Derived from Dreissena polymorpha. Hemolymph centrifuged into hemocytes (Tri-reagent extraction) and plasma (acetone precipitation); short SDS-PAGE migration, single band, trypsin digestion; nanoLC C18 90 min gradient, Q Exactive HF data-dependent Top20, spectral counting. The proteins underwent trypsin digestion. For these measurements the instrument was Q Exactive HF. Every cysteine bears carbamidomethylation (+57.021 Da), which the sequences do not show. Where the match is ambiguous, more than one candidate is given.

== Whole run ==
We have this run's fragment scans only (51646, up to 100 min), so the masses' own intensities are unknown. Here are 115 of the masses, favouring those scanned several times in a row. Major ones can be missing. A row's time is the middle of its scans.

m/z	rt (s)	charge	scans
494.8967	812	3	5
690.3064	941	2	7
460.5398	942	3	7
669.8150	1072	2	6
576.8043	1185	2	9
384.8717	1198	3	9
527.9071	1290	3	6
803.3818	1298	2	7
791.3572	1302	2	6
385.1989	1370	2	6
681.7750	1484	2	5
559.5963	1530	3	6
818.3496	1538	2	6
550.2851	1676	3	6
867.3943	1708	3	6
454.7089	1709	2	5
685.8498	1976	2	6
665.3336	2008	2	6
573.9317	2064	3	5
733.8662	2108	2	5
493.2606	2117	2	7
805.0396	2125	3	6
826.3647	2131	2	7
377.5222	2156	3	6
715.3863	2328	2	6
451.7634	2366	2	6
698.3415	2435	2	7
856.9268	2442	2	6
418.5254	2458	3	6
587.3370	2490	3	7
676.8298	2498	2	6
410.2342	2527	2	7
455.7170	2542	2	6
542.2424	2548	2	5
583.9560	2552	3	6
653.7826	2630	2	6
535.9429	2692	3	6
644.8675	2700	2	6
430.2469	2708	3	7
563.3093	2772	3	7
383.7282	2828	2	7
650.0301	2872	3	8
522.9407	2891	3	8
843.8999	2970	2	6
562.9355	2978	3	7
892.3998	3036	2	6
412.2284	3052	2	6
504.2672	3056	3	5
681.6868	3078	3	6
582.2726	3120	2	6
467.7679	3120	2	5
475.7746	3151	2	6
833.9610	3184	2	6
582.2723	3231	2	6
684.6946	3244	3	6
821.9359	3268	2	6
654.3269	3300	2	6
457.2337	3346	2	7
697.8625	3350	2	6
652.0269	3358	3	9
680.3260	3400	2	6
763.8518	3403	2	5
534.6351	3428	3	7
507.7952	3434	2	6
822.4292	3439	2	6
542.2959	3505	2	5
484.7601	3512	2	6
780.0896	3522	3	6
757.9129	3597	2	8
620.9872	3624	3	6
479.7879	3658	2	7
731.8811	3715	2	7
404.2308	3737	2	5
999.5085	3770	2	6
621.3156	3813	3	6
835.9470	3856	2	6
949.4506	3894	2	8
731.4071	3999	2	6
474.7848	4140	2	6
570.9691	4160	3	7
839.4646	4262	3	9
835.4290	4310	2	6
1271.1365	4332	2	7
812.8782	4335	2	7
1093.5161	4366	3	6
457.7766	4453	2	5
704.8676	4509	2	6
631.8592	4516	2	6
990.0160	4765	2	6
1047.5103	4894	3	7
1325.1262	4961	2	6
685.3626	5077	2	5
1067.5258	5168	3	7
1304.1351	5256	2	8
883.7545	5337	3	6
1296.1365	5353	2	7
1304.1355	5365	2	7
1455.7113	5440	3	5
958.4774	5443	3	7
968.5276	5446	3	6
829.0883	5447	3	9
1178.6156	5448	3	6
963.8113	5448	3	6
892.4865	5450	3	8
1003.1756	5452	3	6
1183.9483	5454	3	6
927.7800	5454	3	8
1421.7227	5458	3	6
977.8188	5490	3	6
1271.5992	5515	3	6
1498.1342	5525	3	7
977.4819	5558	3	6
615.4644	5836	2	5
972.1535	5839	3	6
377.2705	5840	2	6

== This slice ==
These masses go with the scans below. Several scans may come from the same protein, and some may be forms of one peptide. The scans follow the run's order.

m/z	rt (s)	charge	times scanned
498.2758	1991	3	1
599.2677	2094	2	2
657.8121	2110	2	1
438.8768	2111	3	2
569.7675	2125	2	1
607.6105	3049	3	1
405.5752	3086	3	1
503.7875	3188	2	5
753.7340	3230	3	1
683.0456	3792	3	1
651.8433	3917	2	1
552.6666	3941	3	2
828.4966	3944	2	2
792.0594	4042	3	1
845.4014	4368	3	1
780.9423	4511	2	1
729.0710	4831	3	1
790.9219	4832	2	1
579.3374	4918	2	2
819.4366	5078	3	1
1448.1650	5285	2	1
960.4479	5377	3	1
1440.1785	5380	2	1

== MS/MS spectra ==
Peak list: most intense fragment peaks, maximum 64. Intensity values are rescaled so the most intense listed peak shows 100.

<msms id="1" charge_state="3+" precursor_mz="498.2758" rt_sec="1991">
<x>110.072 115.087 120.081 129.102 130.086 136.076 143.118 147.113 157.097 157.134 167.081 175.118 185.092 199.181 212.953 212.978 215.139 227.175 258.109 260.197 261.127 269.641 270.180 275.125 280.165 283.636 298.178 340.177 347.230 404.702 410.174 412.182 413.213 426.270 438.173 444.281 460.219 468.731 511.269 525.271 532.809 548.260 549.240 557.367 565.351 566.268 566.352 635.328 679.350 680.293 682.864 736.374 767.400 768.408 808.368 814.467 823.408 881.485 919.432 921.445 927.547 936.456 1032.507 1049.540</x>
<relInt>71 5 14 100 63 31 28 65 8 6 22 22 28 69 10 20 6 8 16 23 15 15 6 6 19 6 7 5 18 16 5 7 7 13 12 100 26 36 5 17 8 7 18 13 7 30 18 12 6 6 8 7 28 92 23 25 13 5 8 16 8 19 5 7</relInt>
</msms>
Putative IDs: unknown

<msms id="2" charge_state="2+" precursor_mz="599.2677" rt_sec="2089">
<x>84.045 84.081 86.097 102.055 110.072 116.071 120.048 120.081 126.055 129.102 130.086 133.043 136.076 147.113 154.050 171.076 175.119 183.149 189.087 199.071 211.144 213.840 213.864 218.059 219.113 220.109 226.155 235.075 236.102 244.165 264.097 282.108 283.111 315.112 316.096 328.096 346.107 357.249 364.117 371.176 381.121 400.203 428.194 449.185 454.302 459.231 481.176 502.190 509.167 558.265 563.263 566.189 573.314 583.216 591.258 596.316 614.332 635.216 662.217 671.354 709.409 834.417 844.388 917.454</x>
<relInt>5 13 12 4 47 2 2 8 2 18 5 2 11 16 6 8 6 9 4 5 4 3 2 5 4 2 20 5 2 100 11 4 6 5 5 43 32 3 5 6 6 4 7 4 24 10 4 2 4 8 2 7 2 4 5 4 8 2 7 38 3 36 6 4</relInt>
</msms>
Putative IDs: unassigned

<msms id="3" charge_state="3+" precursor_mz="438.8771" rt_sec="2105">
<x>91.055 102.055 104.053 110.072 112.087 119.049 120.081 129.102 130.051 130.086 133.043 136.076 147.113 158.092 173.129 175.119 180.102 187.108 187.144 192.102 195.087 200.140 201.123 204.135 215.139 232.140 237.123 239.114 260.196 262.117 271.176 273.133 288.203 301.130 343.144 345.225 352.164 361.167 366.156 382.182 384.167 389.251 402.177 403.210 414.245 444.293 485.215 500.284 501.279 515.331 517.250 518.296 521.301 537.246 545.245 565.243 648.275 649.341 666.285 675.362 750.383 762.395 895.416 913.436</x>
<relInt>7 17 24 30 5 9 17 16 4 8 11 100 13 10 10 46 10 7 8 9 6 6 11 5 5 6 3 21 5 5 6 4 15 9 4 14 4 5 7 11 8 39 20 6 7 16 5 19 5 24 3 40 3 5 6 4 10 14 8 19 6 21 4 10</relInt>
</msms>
Putative IDs:
1) YTHYTMETLR, probability 99%
From: F-actin cross-linking protein (DPMN_090261, A0A9D4KXE1)
Matched peaks:
E immonium: 102.06
M immonium: 104.05
H immonium: 110.07
R-NH3 immonium: 112.09
Y immonium: 136.08
y1-NH3: 158.09
y1: 175.12
int. TL-CO: 187.14
int. TL: 215.14
a2: 237.12
int. TH: 239.11
y2-NH3: 271.18
int. HY-CO: 273.13
y2: 288.20
int. HY: 301.13
b3-H2O: 384.17
y3: 389.25
b3: 402.18
y4-H2O: 500.28
y8-NH3^2: 517.25
y4: 518.30
a4: 537.25
b4: 565.24
b5-H2O: 648.28
y5: 649.34
b5: 666.29
y6: 750.38
y7: 913.44

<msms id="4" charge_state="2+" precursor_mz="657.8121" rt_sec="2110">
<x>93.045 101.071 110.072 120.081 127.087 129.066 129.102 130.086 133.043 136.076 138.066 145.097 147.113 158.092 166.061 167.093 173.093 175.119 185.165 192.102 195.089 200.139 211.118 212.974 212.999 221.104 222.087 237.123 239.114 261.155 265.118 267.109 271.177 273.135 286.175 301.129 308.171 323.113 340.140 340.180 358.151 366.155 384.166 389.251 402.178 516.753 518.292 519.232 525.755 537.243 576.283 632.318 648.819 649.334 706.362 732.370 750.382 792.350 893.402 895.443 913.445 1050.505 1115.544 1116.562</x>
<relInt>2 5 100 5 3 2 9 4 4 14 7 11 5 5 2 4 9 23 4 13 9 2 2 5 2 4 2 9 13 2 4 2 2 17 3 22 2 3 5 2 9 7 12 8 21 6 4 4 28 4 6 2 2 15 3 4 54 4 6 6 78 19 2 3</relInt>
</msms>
Same neutral mass as scan 3, in a different charge state and at about the same time. The peaks in common include scan 3's b3, y1, y3, y4, y5, y6 and y7.
Putative IDs:
1) YTHYTMETLR, probability 99%
From: F-actin cross-linking protein (DPMN_090261, A0A9D4KXE1)
Matched peaks:
H immonium: 110.07
Y immonium: 136.08
y1-NH3: 158.09
y1: 175.12
int. TH-CO: 211.12
int. TH-H2O: 221.10
a2: 237.12
int. TH: 239.11
b2: 265.12
y2-NH3: 271.18
int. HY-CO: 273.14
int. HY: 301.13
b3-H2O: 384.17
y3: 389.25
b3: 402.18
y8-H2O^2: 516.75
y4: 518.29
y8^2: 525.76
y9^2: 576.28
y5: 649.33
y6-H2O: 732.37
y6: 750.38
y7-H2O: 895.44
y7: 913.45
y8: 1050.51

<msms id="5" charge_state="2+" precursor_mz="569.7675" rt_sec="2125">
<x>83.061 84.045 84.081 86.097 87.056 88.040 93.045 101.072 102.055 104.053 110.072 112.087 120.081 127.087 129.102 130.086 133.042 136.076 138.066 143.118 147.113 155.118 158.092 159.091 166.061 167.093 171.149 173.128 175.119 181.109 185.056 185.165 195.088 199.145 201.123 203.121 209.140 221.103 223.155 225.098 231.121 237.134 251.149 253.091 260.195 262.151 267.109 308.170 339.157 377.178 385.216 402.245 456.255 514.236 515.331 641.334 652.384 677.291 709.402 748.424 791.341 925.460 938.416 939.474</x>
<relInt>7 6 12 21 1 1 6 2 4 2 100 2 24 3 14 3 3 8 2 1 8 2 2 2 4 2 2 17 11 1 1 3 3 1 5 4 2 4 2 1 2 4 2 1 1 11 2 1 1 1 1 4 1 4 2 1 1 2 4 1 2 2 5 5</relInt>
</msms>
Putative IDs:
1) SLFNYHDSR, probability 99%
From: Septin (DPMN_159526, A0A9D4IMX2)
Matched peaks:
L/I immonium: 86.10
N immonium: 87.06
D immonium: 88.04
H immonium: 110.07
R-NH3 immonium: 112.09
F immonium: 120.08
Y immonium: 136.08
y1-NH3: 158.09
a2: 173.13
y1: 175.12
b2: 201.12
int. HD-CO: 225.10
int. HD: 253.09
y2: 262.15
y5^2: 339.16
y3: 377.18
y4: 514.24
y6: 791.34
y7: 938.42

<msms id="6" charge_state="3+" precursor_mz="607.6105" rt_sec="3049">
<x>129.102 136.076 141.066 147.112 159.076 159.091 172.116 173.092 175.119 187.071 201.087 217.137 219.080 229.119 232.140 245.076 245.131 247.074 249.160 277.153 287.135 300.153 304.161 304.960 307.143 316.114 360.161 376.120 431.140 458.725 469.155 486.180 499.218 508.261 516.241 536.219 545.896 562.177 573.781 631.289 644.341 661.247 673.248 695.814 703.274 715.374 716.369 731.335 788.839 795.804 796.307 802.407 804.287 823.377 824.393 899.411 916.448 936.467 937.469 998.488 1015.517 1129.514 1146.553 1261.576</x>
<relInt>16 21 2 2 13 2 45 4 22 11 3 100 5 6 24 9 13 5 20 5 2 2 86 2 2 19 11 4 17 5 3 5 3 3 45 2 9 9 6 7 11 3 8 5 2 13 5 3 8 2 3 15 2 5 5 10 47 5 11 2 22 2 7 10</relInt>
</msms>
Putative IDs:
1) MLDAEDMVNSAKPDER, probability 99%
From: F-actin cross-linking protein (DPMN_090261, A0A9D4KXE1)
Matched peaks:
int. SA-H2O: 141.07
int. SA: 159.08
int. AE-CO: 173.09
y1: 175.12
int. DA: 187.07
int. AE: 201.09
a2: 217.14
int. DM-CO: 219.08
int. LD: 229.12
int. ED: 245.08
b2: 245.13
int. DM: 247.07
y2-NH3: 287.14
int. LDA: 300.15
y2: 304.16
int. DAE: 316.11
b3: 360.16
int. DAED: 431.14
y8^2: 458.73
y4-NH3: 499.22
y9^2: 508.26
y4: 516.24
y10^2: 573.78
y11^2: 631.29
y5: 644.34
y12^2: 695.81
y6: 715.37
y13^2: 731.34
y14^2: 788.84
y7: 802.41
y8-NH3: 899.41
y8: 916.45
y9-NH3: 998.49
y9: 1015.52
y10: 1146.55
y11: 1261.58

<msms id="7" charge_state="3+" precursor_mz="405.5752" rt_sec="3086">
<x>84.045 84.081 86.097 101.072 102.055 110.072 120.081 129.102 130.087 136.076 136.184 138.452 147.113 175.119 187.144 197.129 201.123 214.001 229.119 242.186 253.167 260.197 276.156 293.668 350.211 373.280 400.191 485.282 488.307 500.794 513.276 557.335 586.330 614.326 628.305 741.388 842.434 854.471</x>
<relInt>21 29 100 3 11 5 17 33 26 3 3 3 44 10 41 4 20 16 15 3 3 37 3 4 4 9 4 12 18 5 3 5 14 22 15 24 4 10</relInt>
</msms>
Putative IDs:
1) RNEDLLTIIK, probability 90%
From: Uncharacterized protein (DPMN_093725, A0A9D4L4E3)
Matched peaks:
E-H2O immonium: 84.05
K-NH3 immonium: 84.08
L/I immonium: 86.10
E immonium: 102.06
y1-H2O: 129.10
y1-NH3: 130.09
y1: 147.11
y3^2: 187.14
int. DL-CO: 201.12
int. DL: 229.12
y2-H2O: 242.19
y2: 260.20
y3: 373.28
b3: 400.19
b5: 628.31
b6: 741.39
b7: 842.43

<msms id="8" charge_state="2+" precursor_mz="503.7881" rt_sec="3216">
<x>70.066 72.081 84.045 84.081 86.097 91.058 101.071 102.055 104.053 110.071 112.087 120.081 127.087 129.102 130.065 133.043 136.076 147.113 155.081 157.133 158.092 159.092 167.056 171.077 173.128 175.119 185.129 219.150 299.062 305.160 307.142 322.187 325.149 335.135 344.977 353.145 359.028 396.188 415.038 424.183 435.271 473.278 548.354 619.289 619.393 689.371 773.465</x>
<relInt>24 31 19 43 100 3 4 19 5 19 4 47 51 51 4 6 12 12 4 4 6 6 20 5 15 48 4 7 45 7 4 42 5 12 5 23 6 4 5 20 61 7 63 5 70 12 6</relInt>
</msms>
Putative IDs: unknown

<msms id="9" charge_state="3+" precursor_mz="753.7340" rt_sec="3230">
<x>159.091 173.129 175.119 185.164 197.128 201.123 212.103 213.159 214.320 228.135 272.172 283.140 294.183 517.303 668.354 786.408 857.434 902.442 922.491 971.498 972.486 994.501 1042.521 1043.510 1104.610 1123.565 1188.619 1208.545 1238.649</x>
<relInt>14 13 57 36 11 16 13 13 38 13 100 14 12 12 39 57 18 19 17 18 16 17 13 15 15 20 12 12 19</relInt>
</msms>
Putative IDs:
1) IVVQAEPNAPPVANAGPDQTIR isolated at M+2, probability 60%
2) IVVQAEPN(+0.98)APPVANAGPDQTIR isolated at M+1, probability 20%
3) IVVQ(+0.98)AEPNAPPVANAGPDQTIR isolated at M+1, probability 5%
From: Uncharacterized protein (DPMN_184266, A0A9D4I679)
Matched peaks (best match):
y1: 175.12
a2: 185.16
int. PV: 197.13
int. PN: 212.10
b2: 213.16
int. VQ: 228.14
int. PNA: 283.14
int. PPV: 294.18
y4: 517.30
y13^2: 668.35
y7: 786.41
y8: 857.43
b9: 922.49
y9: 971.50
y10: 1042.52
y11-H2O: 1123.57
y12: 1238.65

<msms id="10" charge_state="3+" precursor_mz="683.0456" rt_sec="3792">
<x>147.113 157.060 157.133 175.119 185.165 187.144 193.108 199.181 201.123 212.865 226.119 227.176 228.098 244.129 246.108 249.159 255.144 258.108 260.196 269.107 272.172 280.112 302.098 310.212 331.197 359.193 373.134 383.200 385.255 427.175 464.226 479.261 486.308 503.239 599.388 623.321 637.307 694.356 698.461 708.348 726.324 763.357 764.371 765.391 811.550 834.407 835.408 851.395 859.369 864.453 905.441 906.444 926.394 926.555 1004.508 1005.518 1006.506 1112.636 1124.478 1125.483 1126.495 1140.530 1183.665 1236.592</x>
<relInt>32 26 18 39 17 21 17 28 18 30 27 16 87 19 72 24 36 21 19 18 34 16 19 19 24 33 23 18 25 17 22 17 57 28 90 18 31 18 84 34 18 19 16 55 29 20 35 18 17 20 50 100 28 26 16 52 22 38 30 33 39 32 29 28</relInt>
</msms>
Putative IDs:
1) AADKPPNAVAGEDIVITLPR, probability 99%
From: Uncharacterized protein (DPMN_184266, A0A9D4I679)
Matched peaks:
y1: 175.12
y2-NH3: 255.14
b3: 258.11
y2: 272.17
int. GED: 302.10
int. AGED: 373.13
b8^2: 383.20
y3: 385.26
int. PPNAV: 479.26
y4: 486.31
y5: 599.39
b7: 694.36
y6: 698.46
b8: 765.39
y7: 811.55
b9: 864.45
y8: 926.56
y10: 1112.64
y11: 1183.67
b13: 1236.59
Probably mixed in: HMASPLAM(+15.99)PSM(+15.99)MFDSMAR/3 at m/z 681.63, with b2 269.11, b4 427.18, y4 464.23, b7 708.35, y6 726.32

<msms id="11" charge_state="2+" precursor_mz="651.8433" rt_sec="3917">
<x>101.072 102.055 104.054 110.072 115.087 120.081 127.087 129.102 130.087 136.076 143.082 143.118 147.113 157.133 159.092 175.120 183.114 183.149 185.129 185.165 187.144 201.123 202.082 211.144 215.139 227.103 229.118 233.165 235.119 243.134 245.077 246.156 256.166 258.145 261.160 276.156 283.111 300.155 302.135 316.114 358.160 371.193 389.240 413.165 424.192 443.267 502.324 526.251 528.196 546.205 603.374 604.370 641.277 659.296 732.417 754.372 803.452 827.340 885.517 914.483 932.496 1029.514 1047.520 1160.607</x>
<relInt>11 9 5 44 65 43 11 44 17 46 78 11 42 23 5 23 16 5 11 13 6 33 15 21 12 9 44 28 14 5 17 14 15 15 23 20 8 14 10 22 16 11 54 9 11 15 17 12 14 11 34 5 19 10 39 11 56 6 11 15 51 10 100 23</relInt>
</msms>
Putative IDs:
1) AALDEAETILEK, probability 99%
From: F-actin cross-linking protein (DPMN_090261, A0A9D4KXE1)
Matched peaks:
E immonium: 102.06
a2: 115.09
y1-H2O: 129.10
y1-NH3: 130.09
b2: 143.08
y1: 147.11
int. AL-CO: 157.13
int. AL: 185.13
int. TI-CO: 187.14
int. LD-CO: 201.12
int. TI: 215.14
int. LD: 229.12
int. LE: 243.13
int. DE: 245.08
b3: 256.17
y2-H2O: 258.15
y2: 276.16
int. ALD: 300.16
int. AET: 302.14
int. DEA: 316.11
int. LDE: 358.16
b4: 371.19
y3: 389.24
y4: 502.32
y5: 603.37
y6: 732.42
y7: 803.45
y8-H2O: 914.48
y8: 932.50
y9-H2O: 1029.51
y9: 1047.52
y10: 1160.61

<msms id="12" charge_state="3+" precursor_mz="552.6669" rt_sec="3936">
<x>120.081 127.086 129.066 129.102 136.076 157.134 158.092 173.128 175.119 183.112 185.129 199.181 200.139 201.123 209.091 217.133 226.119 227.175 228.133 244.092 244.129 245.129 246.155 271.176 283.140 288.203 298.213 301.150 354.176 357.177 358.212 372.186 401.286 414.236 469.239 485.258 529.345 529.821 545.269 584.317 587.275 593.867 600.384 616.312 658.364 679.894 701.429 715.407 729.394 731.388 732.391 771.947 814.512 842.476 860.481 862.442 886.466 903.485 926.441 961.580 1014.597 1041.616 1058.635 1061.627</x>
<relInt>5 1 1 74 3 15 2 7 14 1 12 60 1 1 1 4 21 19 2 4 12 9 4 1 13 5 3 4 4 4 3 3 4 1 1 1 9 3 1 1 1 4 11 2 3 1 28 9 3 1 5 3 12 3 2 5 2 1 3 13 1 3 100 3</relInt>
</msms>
Putative IDs:
1) ILAGDKPFITAQILR, probability 99%
From: F-actin cross-linking protein (DPMN_090261, A0A9D4KXE1)
Matched peaks:
F immonium: 120.08
int. AG: 129.07
int. LA-CO: 157.13
y1-NH3: 158.09
y1: 175.12
int. LA: 185.13
a2: 199.18
int. PF-CO: 217.13
b2: 227.18
int. AGD: 244.09
int. DK: 244.13
int. PF: 245.13
y2-NH3: 271.18
y2: 288.20
b3: 298.21
int. GDK: 301.15
int. LAGD: 357.18
int. PFI: 358.21
int. AGDK: 372.19
y3: 401.29
int. ITAQ: 414.24
y4: 529.35
y9^2: 529.82
y10^2: 593.87
y5: 600.38
y12^2: 679.89
y6: 701.43
y13^2: 715.41
y14^2: 771.95
y7: 814.51
b8: 842.48
y8: 961.58
y9-NH3: 1041.62
y9: 1058.64

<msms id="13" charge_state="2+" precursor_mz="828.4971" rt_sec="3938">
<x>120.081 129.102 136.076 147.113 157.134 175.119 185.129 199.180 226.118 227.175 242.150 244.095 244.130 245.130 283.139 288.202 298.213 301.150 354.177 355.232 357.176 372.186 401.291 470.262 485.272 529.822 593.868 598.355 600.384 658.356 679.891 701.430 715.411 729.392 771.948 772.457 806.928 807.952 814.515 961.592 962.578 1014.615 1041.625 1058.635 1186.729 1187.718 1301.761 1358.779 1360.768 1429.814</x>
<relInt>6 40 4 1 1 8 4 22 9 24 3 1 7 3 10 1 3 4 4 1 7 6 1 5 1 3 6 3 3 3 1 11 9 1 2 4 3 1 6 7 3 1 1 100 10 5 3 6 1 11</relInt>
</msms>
The same neutral mass as scan 12, in a different charge state and at about the same time. Recurring here: that scan's y6, y7, y9, y9^2, y10^2, y12^2, y13^2 and y14^2.
Putative IDs:
1) ILAGDKPFITAQILR, probability 99%
From: F-actin cross-linking protein (DPMN_090261, A0A9D4KXE1)
Matched peaks:
F immonium: 120.08
int. LA-CO: 157.13
y1: 175.12
int. LA: 185.13
a2: 199.18
b2: 227.18
int. QI: 242.15
int. AGD: 244.10
int. DK: 244.13
int. PF: 245.13
y2: 288.20
b3: 298.21
int. GDK: 301.15
b4: 355.23
int. LAGD: 357.18
int. AGDK: 372.19
y3: 401.29
b5: 470.26
y9^2: 529.82
y10^2: 593.87
b6: 598.36
y5: 600.38
int. PFITAQ: 658.36
y12^2: 679.89
y6: 701.43
y13^2: 715.41
y14^2: 771.95
y7: 814.52
y9: 1058.64
y10: 1186.73
y11: 1301.76
y12: 1358.78
y13: 1429.81

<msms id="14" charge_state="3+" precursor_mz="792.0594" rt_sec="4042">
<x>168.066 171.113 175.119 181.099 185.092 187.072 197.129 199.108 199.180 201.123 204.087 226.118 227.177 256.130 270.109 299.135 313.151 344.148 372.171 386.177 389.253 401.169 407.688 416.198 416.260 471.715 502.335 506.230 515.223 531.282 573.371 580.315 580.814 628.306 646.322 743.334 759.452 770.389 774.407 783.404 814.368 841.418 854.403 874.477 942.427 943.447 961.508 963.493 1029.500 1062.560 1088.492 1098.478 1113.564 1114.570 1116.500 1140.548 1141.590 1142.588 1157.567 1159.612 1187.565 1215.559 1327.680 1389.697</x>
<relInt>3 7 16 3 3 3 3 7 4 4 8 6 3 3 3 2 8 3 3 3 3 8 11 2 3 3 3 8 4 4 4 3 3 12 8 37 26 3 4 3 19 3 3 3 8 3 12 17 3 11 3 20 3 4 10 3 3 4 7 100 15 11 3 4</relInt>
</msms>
Putative IDs:
1) NRDELDAQSSVPTSDWALTIR, probability 99%
From: Uncharacterized protein (DPMN_184266, A0A9D4I679)
Matched peaks:
int. PT-CO: 171.11
y1: 175.12
int. PT-H2O: 181.10
int. DA: 187.07
int. VP: 197.13
int. PT: 199.11
b6^2: 372.17
b3: 386.18
y3: 389.25
int. PTSD: 401.17
b7^2: 407.69
b8^2: 471.72
y4: 502.34
b9-H2O^2: 506.23
b4: 515.22
y5: 573.37
y10^2: 580.32
y10^2 isotope: 580.81
b5: 628.31
b6: 743.33
y6: 759.45
b7: 814.37
y7: 874.48
b8: 942.43
y8: 961.51
y9: 1062.56
a10: 1088.49
b10-H2O: 1098.48
b10: 1116.50
y10-H2O: 1141.59
y10-NH3: 1142.59
y10: 1159.61
a11: 1187.57
b11: 1215.56
y12-H2O: 1327.68

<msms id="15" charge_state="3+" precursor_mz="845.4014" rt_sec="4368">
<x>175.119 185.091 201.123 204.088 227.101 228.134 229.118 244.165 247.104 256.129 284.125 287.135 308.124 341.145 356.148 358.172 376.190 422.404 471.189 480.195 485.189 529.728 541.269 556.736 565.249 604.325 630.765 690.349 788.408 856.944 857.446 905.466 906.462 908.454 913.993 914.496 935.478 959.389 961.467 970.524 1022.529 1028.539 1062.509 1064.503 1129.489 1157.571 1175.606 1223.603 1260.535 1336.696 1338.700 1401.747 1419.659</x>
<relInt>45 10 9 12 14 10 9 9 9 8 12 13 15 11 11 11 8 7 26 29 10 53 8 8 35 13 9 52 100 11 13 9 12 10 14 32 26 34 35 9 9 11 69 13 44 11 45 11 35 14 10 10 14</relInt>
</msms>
Putative IDs:
1) NGDRDDATNVAMVITDGVSNINSR, probability 90%
From: Uncharacterized protein (DPMN_184266, A0A9D4I679)
Matched peaks:
y1: 175.12
int. NI: 228.13
int. ATN: 287.14
int. GVSN: 358.17
y3: 376.19
b9-H2O^2: 471.19
b9^2: 480.20
b10^2: 529.73
b11-NH3^2: 556.74
b11^2: 565.25
b12^2: 630.77
y6: 690.35
y15^2: 788.41
b9: 959.39
y9: 961.47
y10: 1062.51
b11: 1129.49
y11-H2O: 1157.57
y11: 1175.61
b12: 1260.54

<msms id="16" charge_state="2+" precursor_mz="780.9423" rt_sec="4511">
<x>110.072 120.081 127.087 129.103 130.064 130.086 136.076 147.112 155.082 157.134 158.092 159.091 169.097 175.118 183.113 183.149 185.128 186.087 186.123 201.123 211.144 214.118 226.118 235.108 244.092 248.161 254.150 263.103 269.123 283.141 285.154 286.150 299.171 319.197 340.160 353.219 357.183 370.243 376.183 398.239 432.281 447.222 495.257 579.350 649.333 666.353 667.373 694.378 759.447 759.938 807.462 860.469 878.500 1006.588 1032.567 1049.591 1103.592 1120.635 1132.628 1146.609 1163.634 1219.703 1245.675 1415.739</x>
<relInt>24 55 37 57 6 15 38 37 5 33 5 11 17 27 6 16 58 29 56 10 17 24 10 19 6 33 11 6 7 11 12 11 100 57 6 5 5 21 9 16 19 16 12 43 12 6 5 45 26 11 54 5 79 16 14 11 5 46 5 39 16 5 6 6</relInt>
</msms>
Putative IDs:
1) IANVNK(+43.01)ALDFIATK, probability 90%
From: F-actin cross-linking protein (DPMN_090261, A0A9D4KXE1)
Matched peaks:
F immonium: 120.08
y1-H2O: 129.10
y1-NH3: 130.09
y1: 147.11
a2: 157.13
int. AN-CO: 158.09
b2: 185.13
int. AN: 186.09
int. NV-CO: 186.12
int. NV: 214.12
int. DF-CO: 235.11
y2: 248.16
int. DF: 263.10
int. ANV: 285.15
int. NK(+43.01): 286.15
b3: 299.17
y3: 319.20
a4: 370.24
b4: 398.24
y4: 432.28
int. ALDF: 447.22
b5-NH3: 495.26
y5: 579.35
b6-NH3: 666.35
y6: 694.38
y7: 807.46
y8: 878.50
y9-NH3: 1032.57
y9: 1049.59
y10-NH3: 1146.61
y10: 1163.63
y11-NH3: 1245.68

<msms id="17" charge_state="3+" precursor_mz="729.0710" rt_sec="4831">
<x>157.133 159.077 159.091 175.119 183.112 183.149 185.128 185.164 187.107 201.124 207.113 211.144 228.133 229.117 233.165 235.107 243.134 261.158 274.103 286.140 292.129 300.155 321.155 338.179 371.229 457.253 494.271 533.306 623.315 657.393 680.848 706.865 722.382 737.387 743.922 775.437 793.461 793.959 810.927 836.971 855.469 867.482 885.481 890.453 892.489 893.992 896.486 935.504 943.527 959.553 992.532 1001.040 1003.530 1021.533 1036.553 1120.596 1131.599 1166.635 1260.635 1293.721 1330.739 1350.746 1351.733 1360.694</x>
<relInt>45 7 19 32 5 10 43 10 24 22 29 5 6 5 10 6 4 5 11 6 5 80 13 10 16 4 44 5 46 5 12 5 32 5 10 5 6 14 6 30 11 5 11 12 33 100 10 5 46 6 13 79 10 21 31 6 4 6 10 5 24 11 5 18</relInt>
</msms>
Putative IDs:
1) LADVNSVRPLVEGLVEGVYR, probability 99%
From: Uncharacterized protein (DPMN_184266, A0A9D4I679)
Matched peaks:
a2: 157.13
y1: 175.12
int. PL-CO: 183.15
b2: 185.13
int. SV: 187.11
int. VE-CO: 201.12
int. PL: 211.14
int. VE: 229.12
int. ADV: 286.14
b3: 300.16
y2-NH3: 321.16
y2: 338.18
int. NSVR: 457.25
y4: 494.27
b10^2: 533.31
y5: 623.32
y6: 722.38
y13^2: 743.92
y14^2: 793.46
y15^2: 836.97
b8: 855.47
y16-NH3^2: 885.48
y8: 892.49
y16^2: 893.99
y17^2: 943.53
y18-NH3^2: 992.53
y18^2: 1001.04
y9: 1021.53
y19^2: 1036.55
y10: 1120.60
b12: 1293.72
y12: 1330.74
b13: 1350.75

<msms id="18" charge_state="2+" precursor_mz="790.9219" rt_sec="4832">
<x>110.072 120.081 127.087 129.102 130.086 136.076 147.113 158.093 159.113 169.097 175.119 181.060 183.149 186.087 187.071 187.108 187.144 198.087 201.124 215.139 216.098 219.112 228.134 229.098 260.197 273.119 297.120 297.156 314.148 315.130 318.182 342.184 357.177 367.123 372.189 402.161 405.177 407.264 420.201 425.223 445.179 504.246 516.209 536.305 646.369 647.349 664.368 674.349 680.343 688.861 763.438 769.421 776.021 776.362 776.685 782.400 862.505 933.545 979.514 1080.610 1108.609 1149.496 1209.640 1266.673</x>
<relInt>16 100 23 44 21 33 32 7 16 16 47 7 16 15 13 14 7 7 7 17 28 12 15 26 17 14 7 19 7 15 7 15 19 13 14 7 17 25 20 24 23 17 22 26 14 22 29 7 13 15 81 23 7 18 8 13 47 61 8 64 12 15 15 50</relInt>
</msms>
Putative IDs:
1) VSQGEFAVVQEFLK, probability 99%
From: Uncharacterized protein (DPMN_184266, A0A9D4I679)
Matched peaks:
F immonium: 120.08
y1-H2O: 129.10
y1-NH3: 130.09
y1: 147.11
int. QG-CO: 158.09
a2: 159.11
b2-H2O: 169.10
int. QG: 186.09
int. GE: 187.07
b2: 187.11
int. SQ-H2O: 198.09
int. SQ: 216.10
int. FA: 219.11
int. VQ: 228.13
y2: 260.20
int. SQG: 273.12
int. QGE-H2O: 297.12
b3-H2O: 297.16
int. QGE: 315.13
int. FAV: 318.18
int. VQE: 357.18
b4: 372.19
int. SQGE: 402.16
int. QEF: 405.18
y3: 407.26
int. VQEF: 504.25
y4: 536.31
y5: 664.37
y12-H2O^2: 688.86
y6: 763.44
precursor-NH3^2: 782.40
y7: 862.51
y8: 933.55
y9: 1080.61
y10: 1209.64
y11: 1266.67

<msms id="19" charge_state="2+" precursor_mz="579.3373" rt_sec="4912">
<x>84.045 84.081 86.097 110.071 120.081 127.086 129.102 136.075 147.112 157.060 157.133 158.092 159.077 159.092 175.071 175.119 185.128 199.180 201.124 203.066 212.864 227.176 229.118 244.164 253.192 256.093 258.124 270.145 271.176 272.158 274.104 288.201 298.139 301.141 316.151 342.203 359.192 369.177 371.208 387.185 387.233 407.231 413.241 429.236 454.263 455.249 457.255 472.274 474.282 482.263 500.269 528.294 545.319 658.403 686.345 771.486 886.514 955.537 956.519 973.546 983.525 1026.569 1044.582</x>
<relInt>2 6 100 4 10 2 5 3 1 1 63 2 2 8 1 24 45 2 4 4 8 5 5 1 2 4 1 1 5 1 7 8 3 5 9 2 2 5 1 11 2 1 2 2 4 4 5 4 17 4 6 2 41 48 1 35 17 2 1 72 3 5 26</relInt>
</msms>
Putative IDs:
1) LASDLLAWIR, probability 99%
From: F-actin cross-linking protein (DPMN_090261, A0A9D4KXE1)
Matched peaks:
L/I immonium: 86.10
a2: 157.13
y1-NH3: 158.09
int. AS: 159.08
W immonium: 159.09
int. SD-CO: 175.07
y1: 175.12
b2: 185.13
int. LL-CO: 199.18
int. DL-CO: 201.12
int. SD: 203.07
int. LL: 227.18
int. DL: 229.12
a3: 244.16
int. ASD-H2O: 256.09
int. AW: 258.12
y2-NH3: 271.18
b3: 272.16
int. ASD: 274.10
y2: 288.20
int. SDL-H2O: 298.14
int. SDL: 316.15
int. DLL: 342.20
a4: 359.19
b4-H2O: 369.18
int. LAW: 371.21
b4: 387.19
int. DLLA: 413.24
int. SDLL: 429.24
y3-NH3: 457.26
a5: 472.27
y3: 474.28
b5-H2O: 482.26
b5: 500.27
y4-NH3: 528.29
y4: 545.32
y5: 658.40
y6: 771.49
y7: 886.51
y8-H2O: 955.54
y8-NH3: 956.52
y8: 973.55
y9-H2O: 1026.57
y9: 1044.58

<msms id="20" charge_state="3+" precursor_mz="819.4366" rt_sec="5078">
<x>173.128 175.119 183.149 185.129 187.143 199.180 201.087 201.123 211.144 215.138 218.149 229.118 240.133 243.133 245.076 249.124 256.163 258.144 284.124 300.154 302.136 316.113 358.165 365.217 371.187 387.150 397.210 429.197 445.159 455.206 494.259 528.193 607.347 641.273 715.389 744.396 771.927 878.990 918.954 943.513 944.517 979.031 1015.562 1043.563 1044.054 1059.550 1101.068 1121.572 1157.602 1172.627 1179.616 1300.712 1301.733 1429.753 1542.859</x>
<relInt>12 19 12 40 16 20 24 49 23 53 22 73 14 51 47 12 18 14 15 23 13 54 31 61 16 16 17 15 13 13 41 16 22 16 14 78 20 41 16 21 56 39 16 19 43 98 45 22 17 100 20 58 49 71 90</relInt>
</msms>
Relative to scan 11, the neutral mass is about 1153.62 Da heavier. The peaks in common include scan 11's b3 and b4. Shifted by that mass: that scan's y1 to 1300.71 (y11 here), y2 to 1429.75 (y12 here), y3 to 1542.86 (y13 here).
Putative IDs:
1) AALDEAETILEKIDSLHLEFAK, probability 99%
From: F-actin cross-linking protein (DPMN_090261, A0A9D4KXE1)
Matched peaks:
int. AL: 185.13
int. TI-CO: 187.14
int. EA: 201.09
y2-NH3: 201.12
int. TI: 215.14
y2: 218.15
int. LD: 229.12
int. EK-H2O: 240.13
int. LE: 243.13
int. DE: 245.08
b3: 256.16
int. EK: 258.14
int. AET-H2O: 284.12
int. ALD: 300.15
int. AET: 302.14
int. DEA: 316.11
y3: 365.22
b4: 371.19
int. ALDE: 429.20
y4: 494.26
y5: 607.35
y12^2: 715.39
y6: 744.40
y13^2: 771.93
y15^2: 878.99
y16^2: 943.51
y8: 944.52
y17^2: 979.03
y18^2: 1043.56
y9: 1059.55
y19^2: 1101.07
y20^2: 1157.60
y10: 1172.63
y11: 1300.71
y12: 1429.75
y13: 1542.86

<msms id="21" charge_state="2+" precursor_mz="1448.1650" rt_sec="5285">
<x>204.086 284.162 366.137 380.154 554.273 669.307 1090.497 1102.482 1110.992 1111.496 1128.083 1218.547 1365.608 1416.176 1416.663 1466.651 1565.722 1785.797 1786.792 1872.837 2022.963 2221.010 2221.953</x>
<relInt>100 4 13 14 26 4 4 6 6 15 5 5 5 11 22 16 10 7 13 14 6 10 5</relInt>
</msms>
Putative IDs:
1) IM(+15.99)SIVDPNHSGYVTFECFLDFMTR, probability 90%
From: F-actin cross-linking protein (DPMN_090261, A0A9D4KXE1)
Matched peaks:
b3-CH4SO: 284.16
y4: 554.27
y5: 669.31
y18-NH3^2: 1102.48
y18^2: 1110.99
y18^2 isotope: 1111.50
y9: 1218.55
y10: 1365.61
precursor-CH4SO^2: 1416.18
y11: 1466.65
y12: 1565.72
y14: 1785.80
y14 isotope: 1786.79
y15: 1872.84
y18: 2221.01

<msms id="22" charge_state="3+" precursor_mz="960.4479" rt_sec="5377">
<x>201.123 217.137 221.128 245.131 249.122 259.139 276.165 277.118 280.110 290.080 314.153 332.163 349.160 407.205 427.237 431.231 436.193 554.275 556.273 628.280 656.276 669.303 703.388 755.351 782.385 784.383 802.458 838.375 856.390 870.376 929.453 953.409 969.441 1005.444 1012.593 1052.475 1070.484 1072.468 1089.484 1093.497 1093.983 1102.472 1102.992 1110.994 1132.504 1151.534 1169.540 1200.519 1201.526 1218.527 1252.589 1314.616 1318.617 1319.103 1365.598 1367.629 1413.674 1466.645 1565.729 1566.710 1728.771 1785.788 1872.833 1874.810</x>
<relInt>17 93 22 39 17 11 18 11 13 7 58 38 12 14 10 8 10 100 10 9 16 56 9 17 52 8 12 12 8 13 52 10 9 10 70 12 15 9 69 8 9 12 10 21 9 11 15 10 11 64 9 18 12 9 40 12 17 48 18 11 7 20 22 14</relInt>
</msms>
Relative to scan 21, this peptide measures about 15.99 Da lighter. Recurring here: scan 21's y5, y9, y10, y11, y12, y14, y15 and y18^2.
Putative IDs:
1) IMSIVDPNHSGYVTFECFLDFMTR, probability 99%
From: F-actin cross-linking protein (DPMN_090261, A0A9D4KXE1)
Matched peaks:
int. SI: 201.12
a2: 217.14
int. TF-CO: 221.13
b2: 245.13
int. TF: 249.12
y2-NH3: 259.14
y2: 276.17
int. FE: 277.12
int. EC: 290.08
b3-H2O: 314.15
b3: 332.16
int. PNH: 349.16
y3: 407.21
b4-H2O: 427.24
int. MSIV: 431.23
int. PNHS: 436.19
y4: 554.28
int. PNHSGY: 656.28
y5: 669.30
y6: 782.39
y7: 929.45
y16^2: 1005.44
y8-NH3: 1072.47
y8: 1089.48
y18-NH3^2: 1102.47
y18^2: 1110.99
b11: 1151.53
y9-H2O: 1200.52
y9-H2O isotope: 1201.53
y9: 1218.53
b12: 1314.62
y10: 1365.60
b13: 1413.67
y11: 1466.65
y12: 1565.73
y13: 1728.77
y14: 1785.79
y15: 1872.83

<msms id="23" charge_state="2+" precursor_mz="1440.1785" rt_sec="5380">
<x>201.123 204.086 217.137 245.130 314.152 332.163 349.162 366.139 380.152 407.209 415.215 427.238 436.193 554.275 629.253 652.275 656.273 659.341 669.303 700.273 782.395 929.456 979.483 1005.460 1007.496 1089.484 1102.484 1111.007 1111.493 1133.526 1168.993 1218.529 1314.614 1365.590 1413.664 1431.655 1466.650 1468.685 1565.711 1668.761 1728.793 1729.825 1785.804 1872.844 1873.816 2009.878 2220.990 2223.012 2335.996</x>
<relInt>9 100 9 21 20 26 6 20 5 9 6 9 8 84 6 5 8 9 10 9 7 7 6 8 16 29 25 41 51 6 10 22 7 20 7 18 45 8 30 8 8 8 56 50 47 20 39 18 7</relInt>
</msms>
Same neutral mass as scan 22, in a different charge state and at about the same time. The peaks in common include scan 22's y10, y11, y12, y13, y14, y15, y16^2 and y18^2.
Putative IDs:
1) IMSIVDPNHSGYVTFECFLDFMTR, probability 90%
From: F-actin cross-linking protein (DPMN_090261, A0A9D4KXE1)
Matched peaks:
int. SI: 201.12
a2: 217.14
b2: 245.13
b3-H2O: 314.15
b3: 332.16
int. PNH: 349.16
y3: 407.21
b4-H2O: 427.24
int. PNHS: 436.19
y4: 554.28
y5-NH3: 652.28
b6: 659.34
y5: 669.30
y6: 782.40
y7: 929.46
y16^2: 1005.46
b9: 1007.50
y8: 1089.48
y18-NH3^2: 1102.48
y18^2: 1111.01
b11-H2O: 1133.53
y9: 1218.53
b12: 1314.61
y10: 1365.59
b13: 1413.66
precursor-NH3^2: 1431.66
y11: 1466.65
y12: 1565.71
y13: 1728.79
y14: 1785.80
y15: 1872.84
y16: 2009.88
y18: 2220.99
y19: 2336.00

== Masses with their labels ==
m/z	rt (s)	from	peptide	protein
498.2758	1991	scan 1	no label	-
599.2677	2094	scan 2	no label	-
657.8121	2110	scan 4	YTHYTMETLR	F-actin cross-linking protein (A0A9D4KXE1)
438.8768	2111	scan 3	YTHYTMETLR	F-actin cross-linking protein (A0A9D4KXE1)
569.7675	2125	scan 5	SLFNYHDSR	Septin (A0A9D4IMX2)
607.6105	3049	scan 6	MLDAEDMVNSAKPDER	F-actin cross-linking protein (A0A9D4KXE1)
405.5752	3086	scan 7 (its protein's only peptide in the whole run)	RNEDLLTIIK	Uncharacterized protein (A0A9D4L4E3) (rests on one peptide)
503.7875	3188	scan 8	no label	-
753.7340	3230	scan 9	IVVQAEPNAPPVANAGPDQTIR isolated at M+2 (uncertain)	Uncharacterized protein (A0A9D4I679)
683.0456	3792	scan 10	AADKPPNAVAGEDIVITLPR	Uncharacterized protein (A0A9D4I679)
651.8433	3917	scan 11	AALDEAETILEK	F-actin cross-linking protein (A0A9D4KXE1)
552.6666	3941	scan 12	ILAGDKPFITAQILR	F-actin cross-linking protein (A0A9D4KXE1)
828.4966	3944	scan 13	ILAGDKPFITAQILR	F-actin cross-linking protein (A0A9D4KXE1)
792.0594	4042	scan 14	NRDELDAQSSVPTSDWALTIR	Uncharacterized protein (A0A9D4I679)
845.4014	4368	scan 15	NGDRDDATNVAMVITDGVSNINSR	Uncharacterized protein (A0A9D4I679)
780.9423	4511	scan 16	IANVNK(+43.01)ALDFIATK	F-actin cross-linking protein (A0A9D4KXE1)
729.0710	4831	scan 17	LADVNSVRPLVEGLVEGVYR	Uncharacterized protein (A0A9D4I679)
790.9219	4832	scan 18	VSQGEFAVVQEFLK	Uncharacterized protein (A0A9D4I679)
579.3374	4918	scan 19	LASDLLAWIR	F-actin cross-linking protein (A0A9D4KXE1)
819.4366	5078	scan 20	AALDEAETILEKIDSLHLEFAK	F-actin cross-linking protein (A0A9D4KXE1)
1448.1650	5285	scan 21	IM(+15.99)SIVDPNHSGYVTFECFLDFMTR	F-actin cross-linking protein (A0A9D4KXE1)
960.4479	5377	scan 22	IMSIVDPNHSGYVTFECFLDFMTR	F-actin cross-linking protein (A0A9D4KXE1)
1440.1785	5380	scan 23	IMSIVDPNHSGYVTFECFLDFMTR	F-actin cross-linking protein (A0A9D4KXE1)

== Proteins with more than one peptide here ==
- Scans 3, 4, 6, 11, 12, 13, 16, 19, 20, 21, 22 and 23: 8 peptides of F-actin cross-linking protein (DPMN_090261, A0A9D4KXE1). These scans cover residues 89-102, 220-235, 281-290, 494-515, 703-712, 793-816 and 833-847 of its 927 residues.
- Scans 9, 10, 14, 15, 17 and 18: 6 peptides of Uncharacterized protein (DPMN_184266, A0A9D4I679). These scans cover residues 295-308, 1952-1971, 1994-2013, 2198-2221, 2867-2888 and 3116-3136 of its 3539 residues.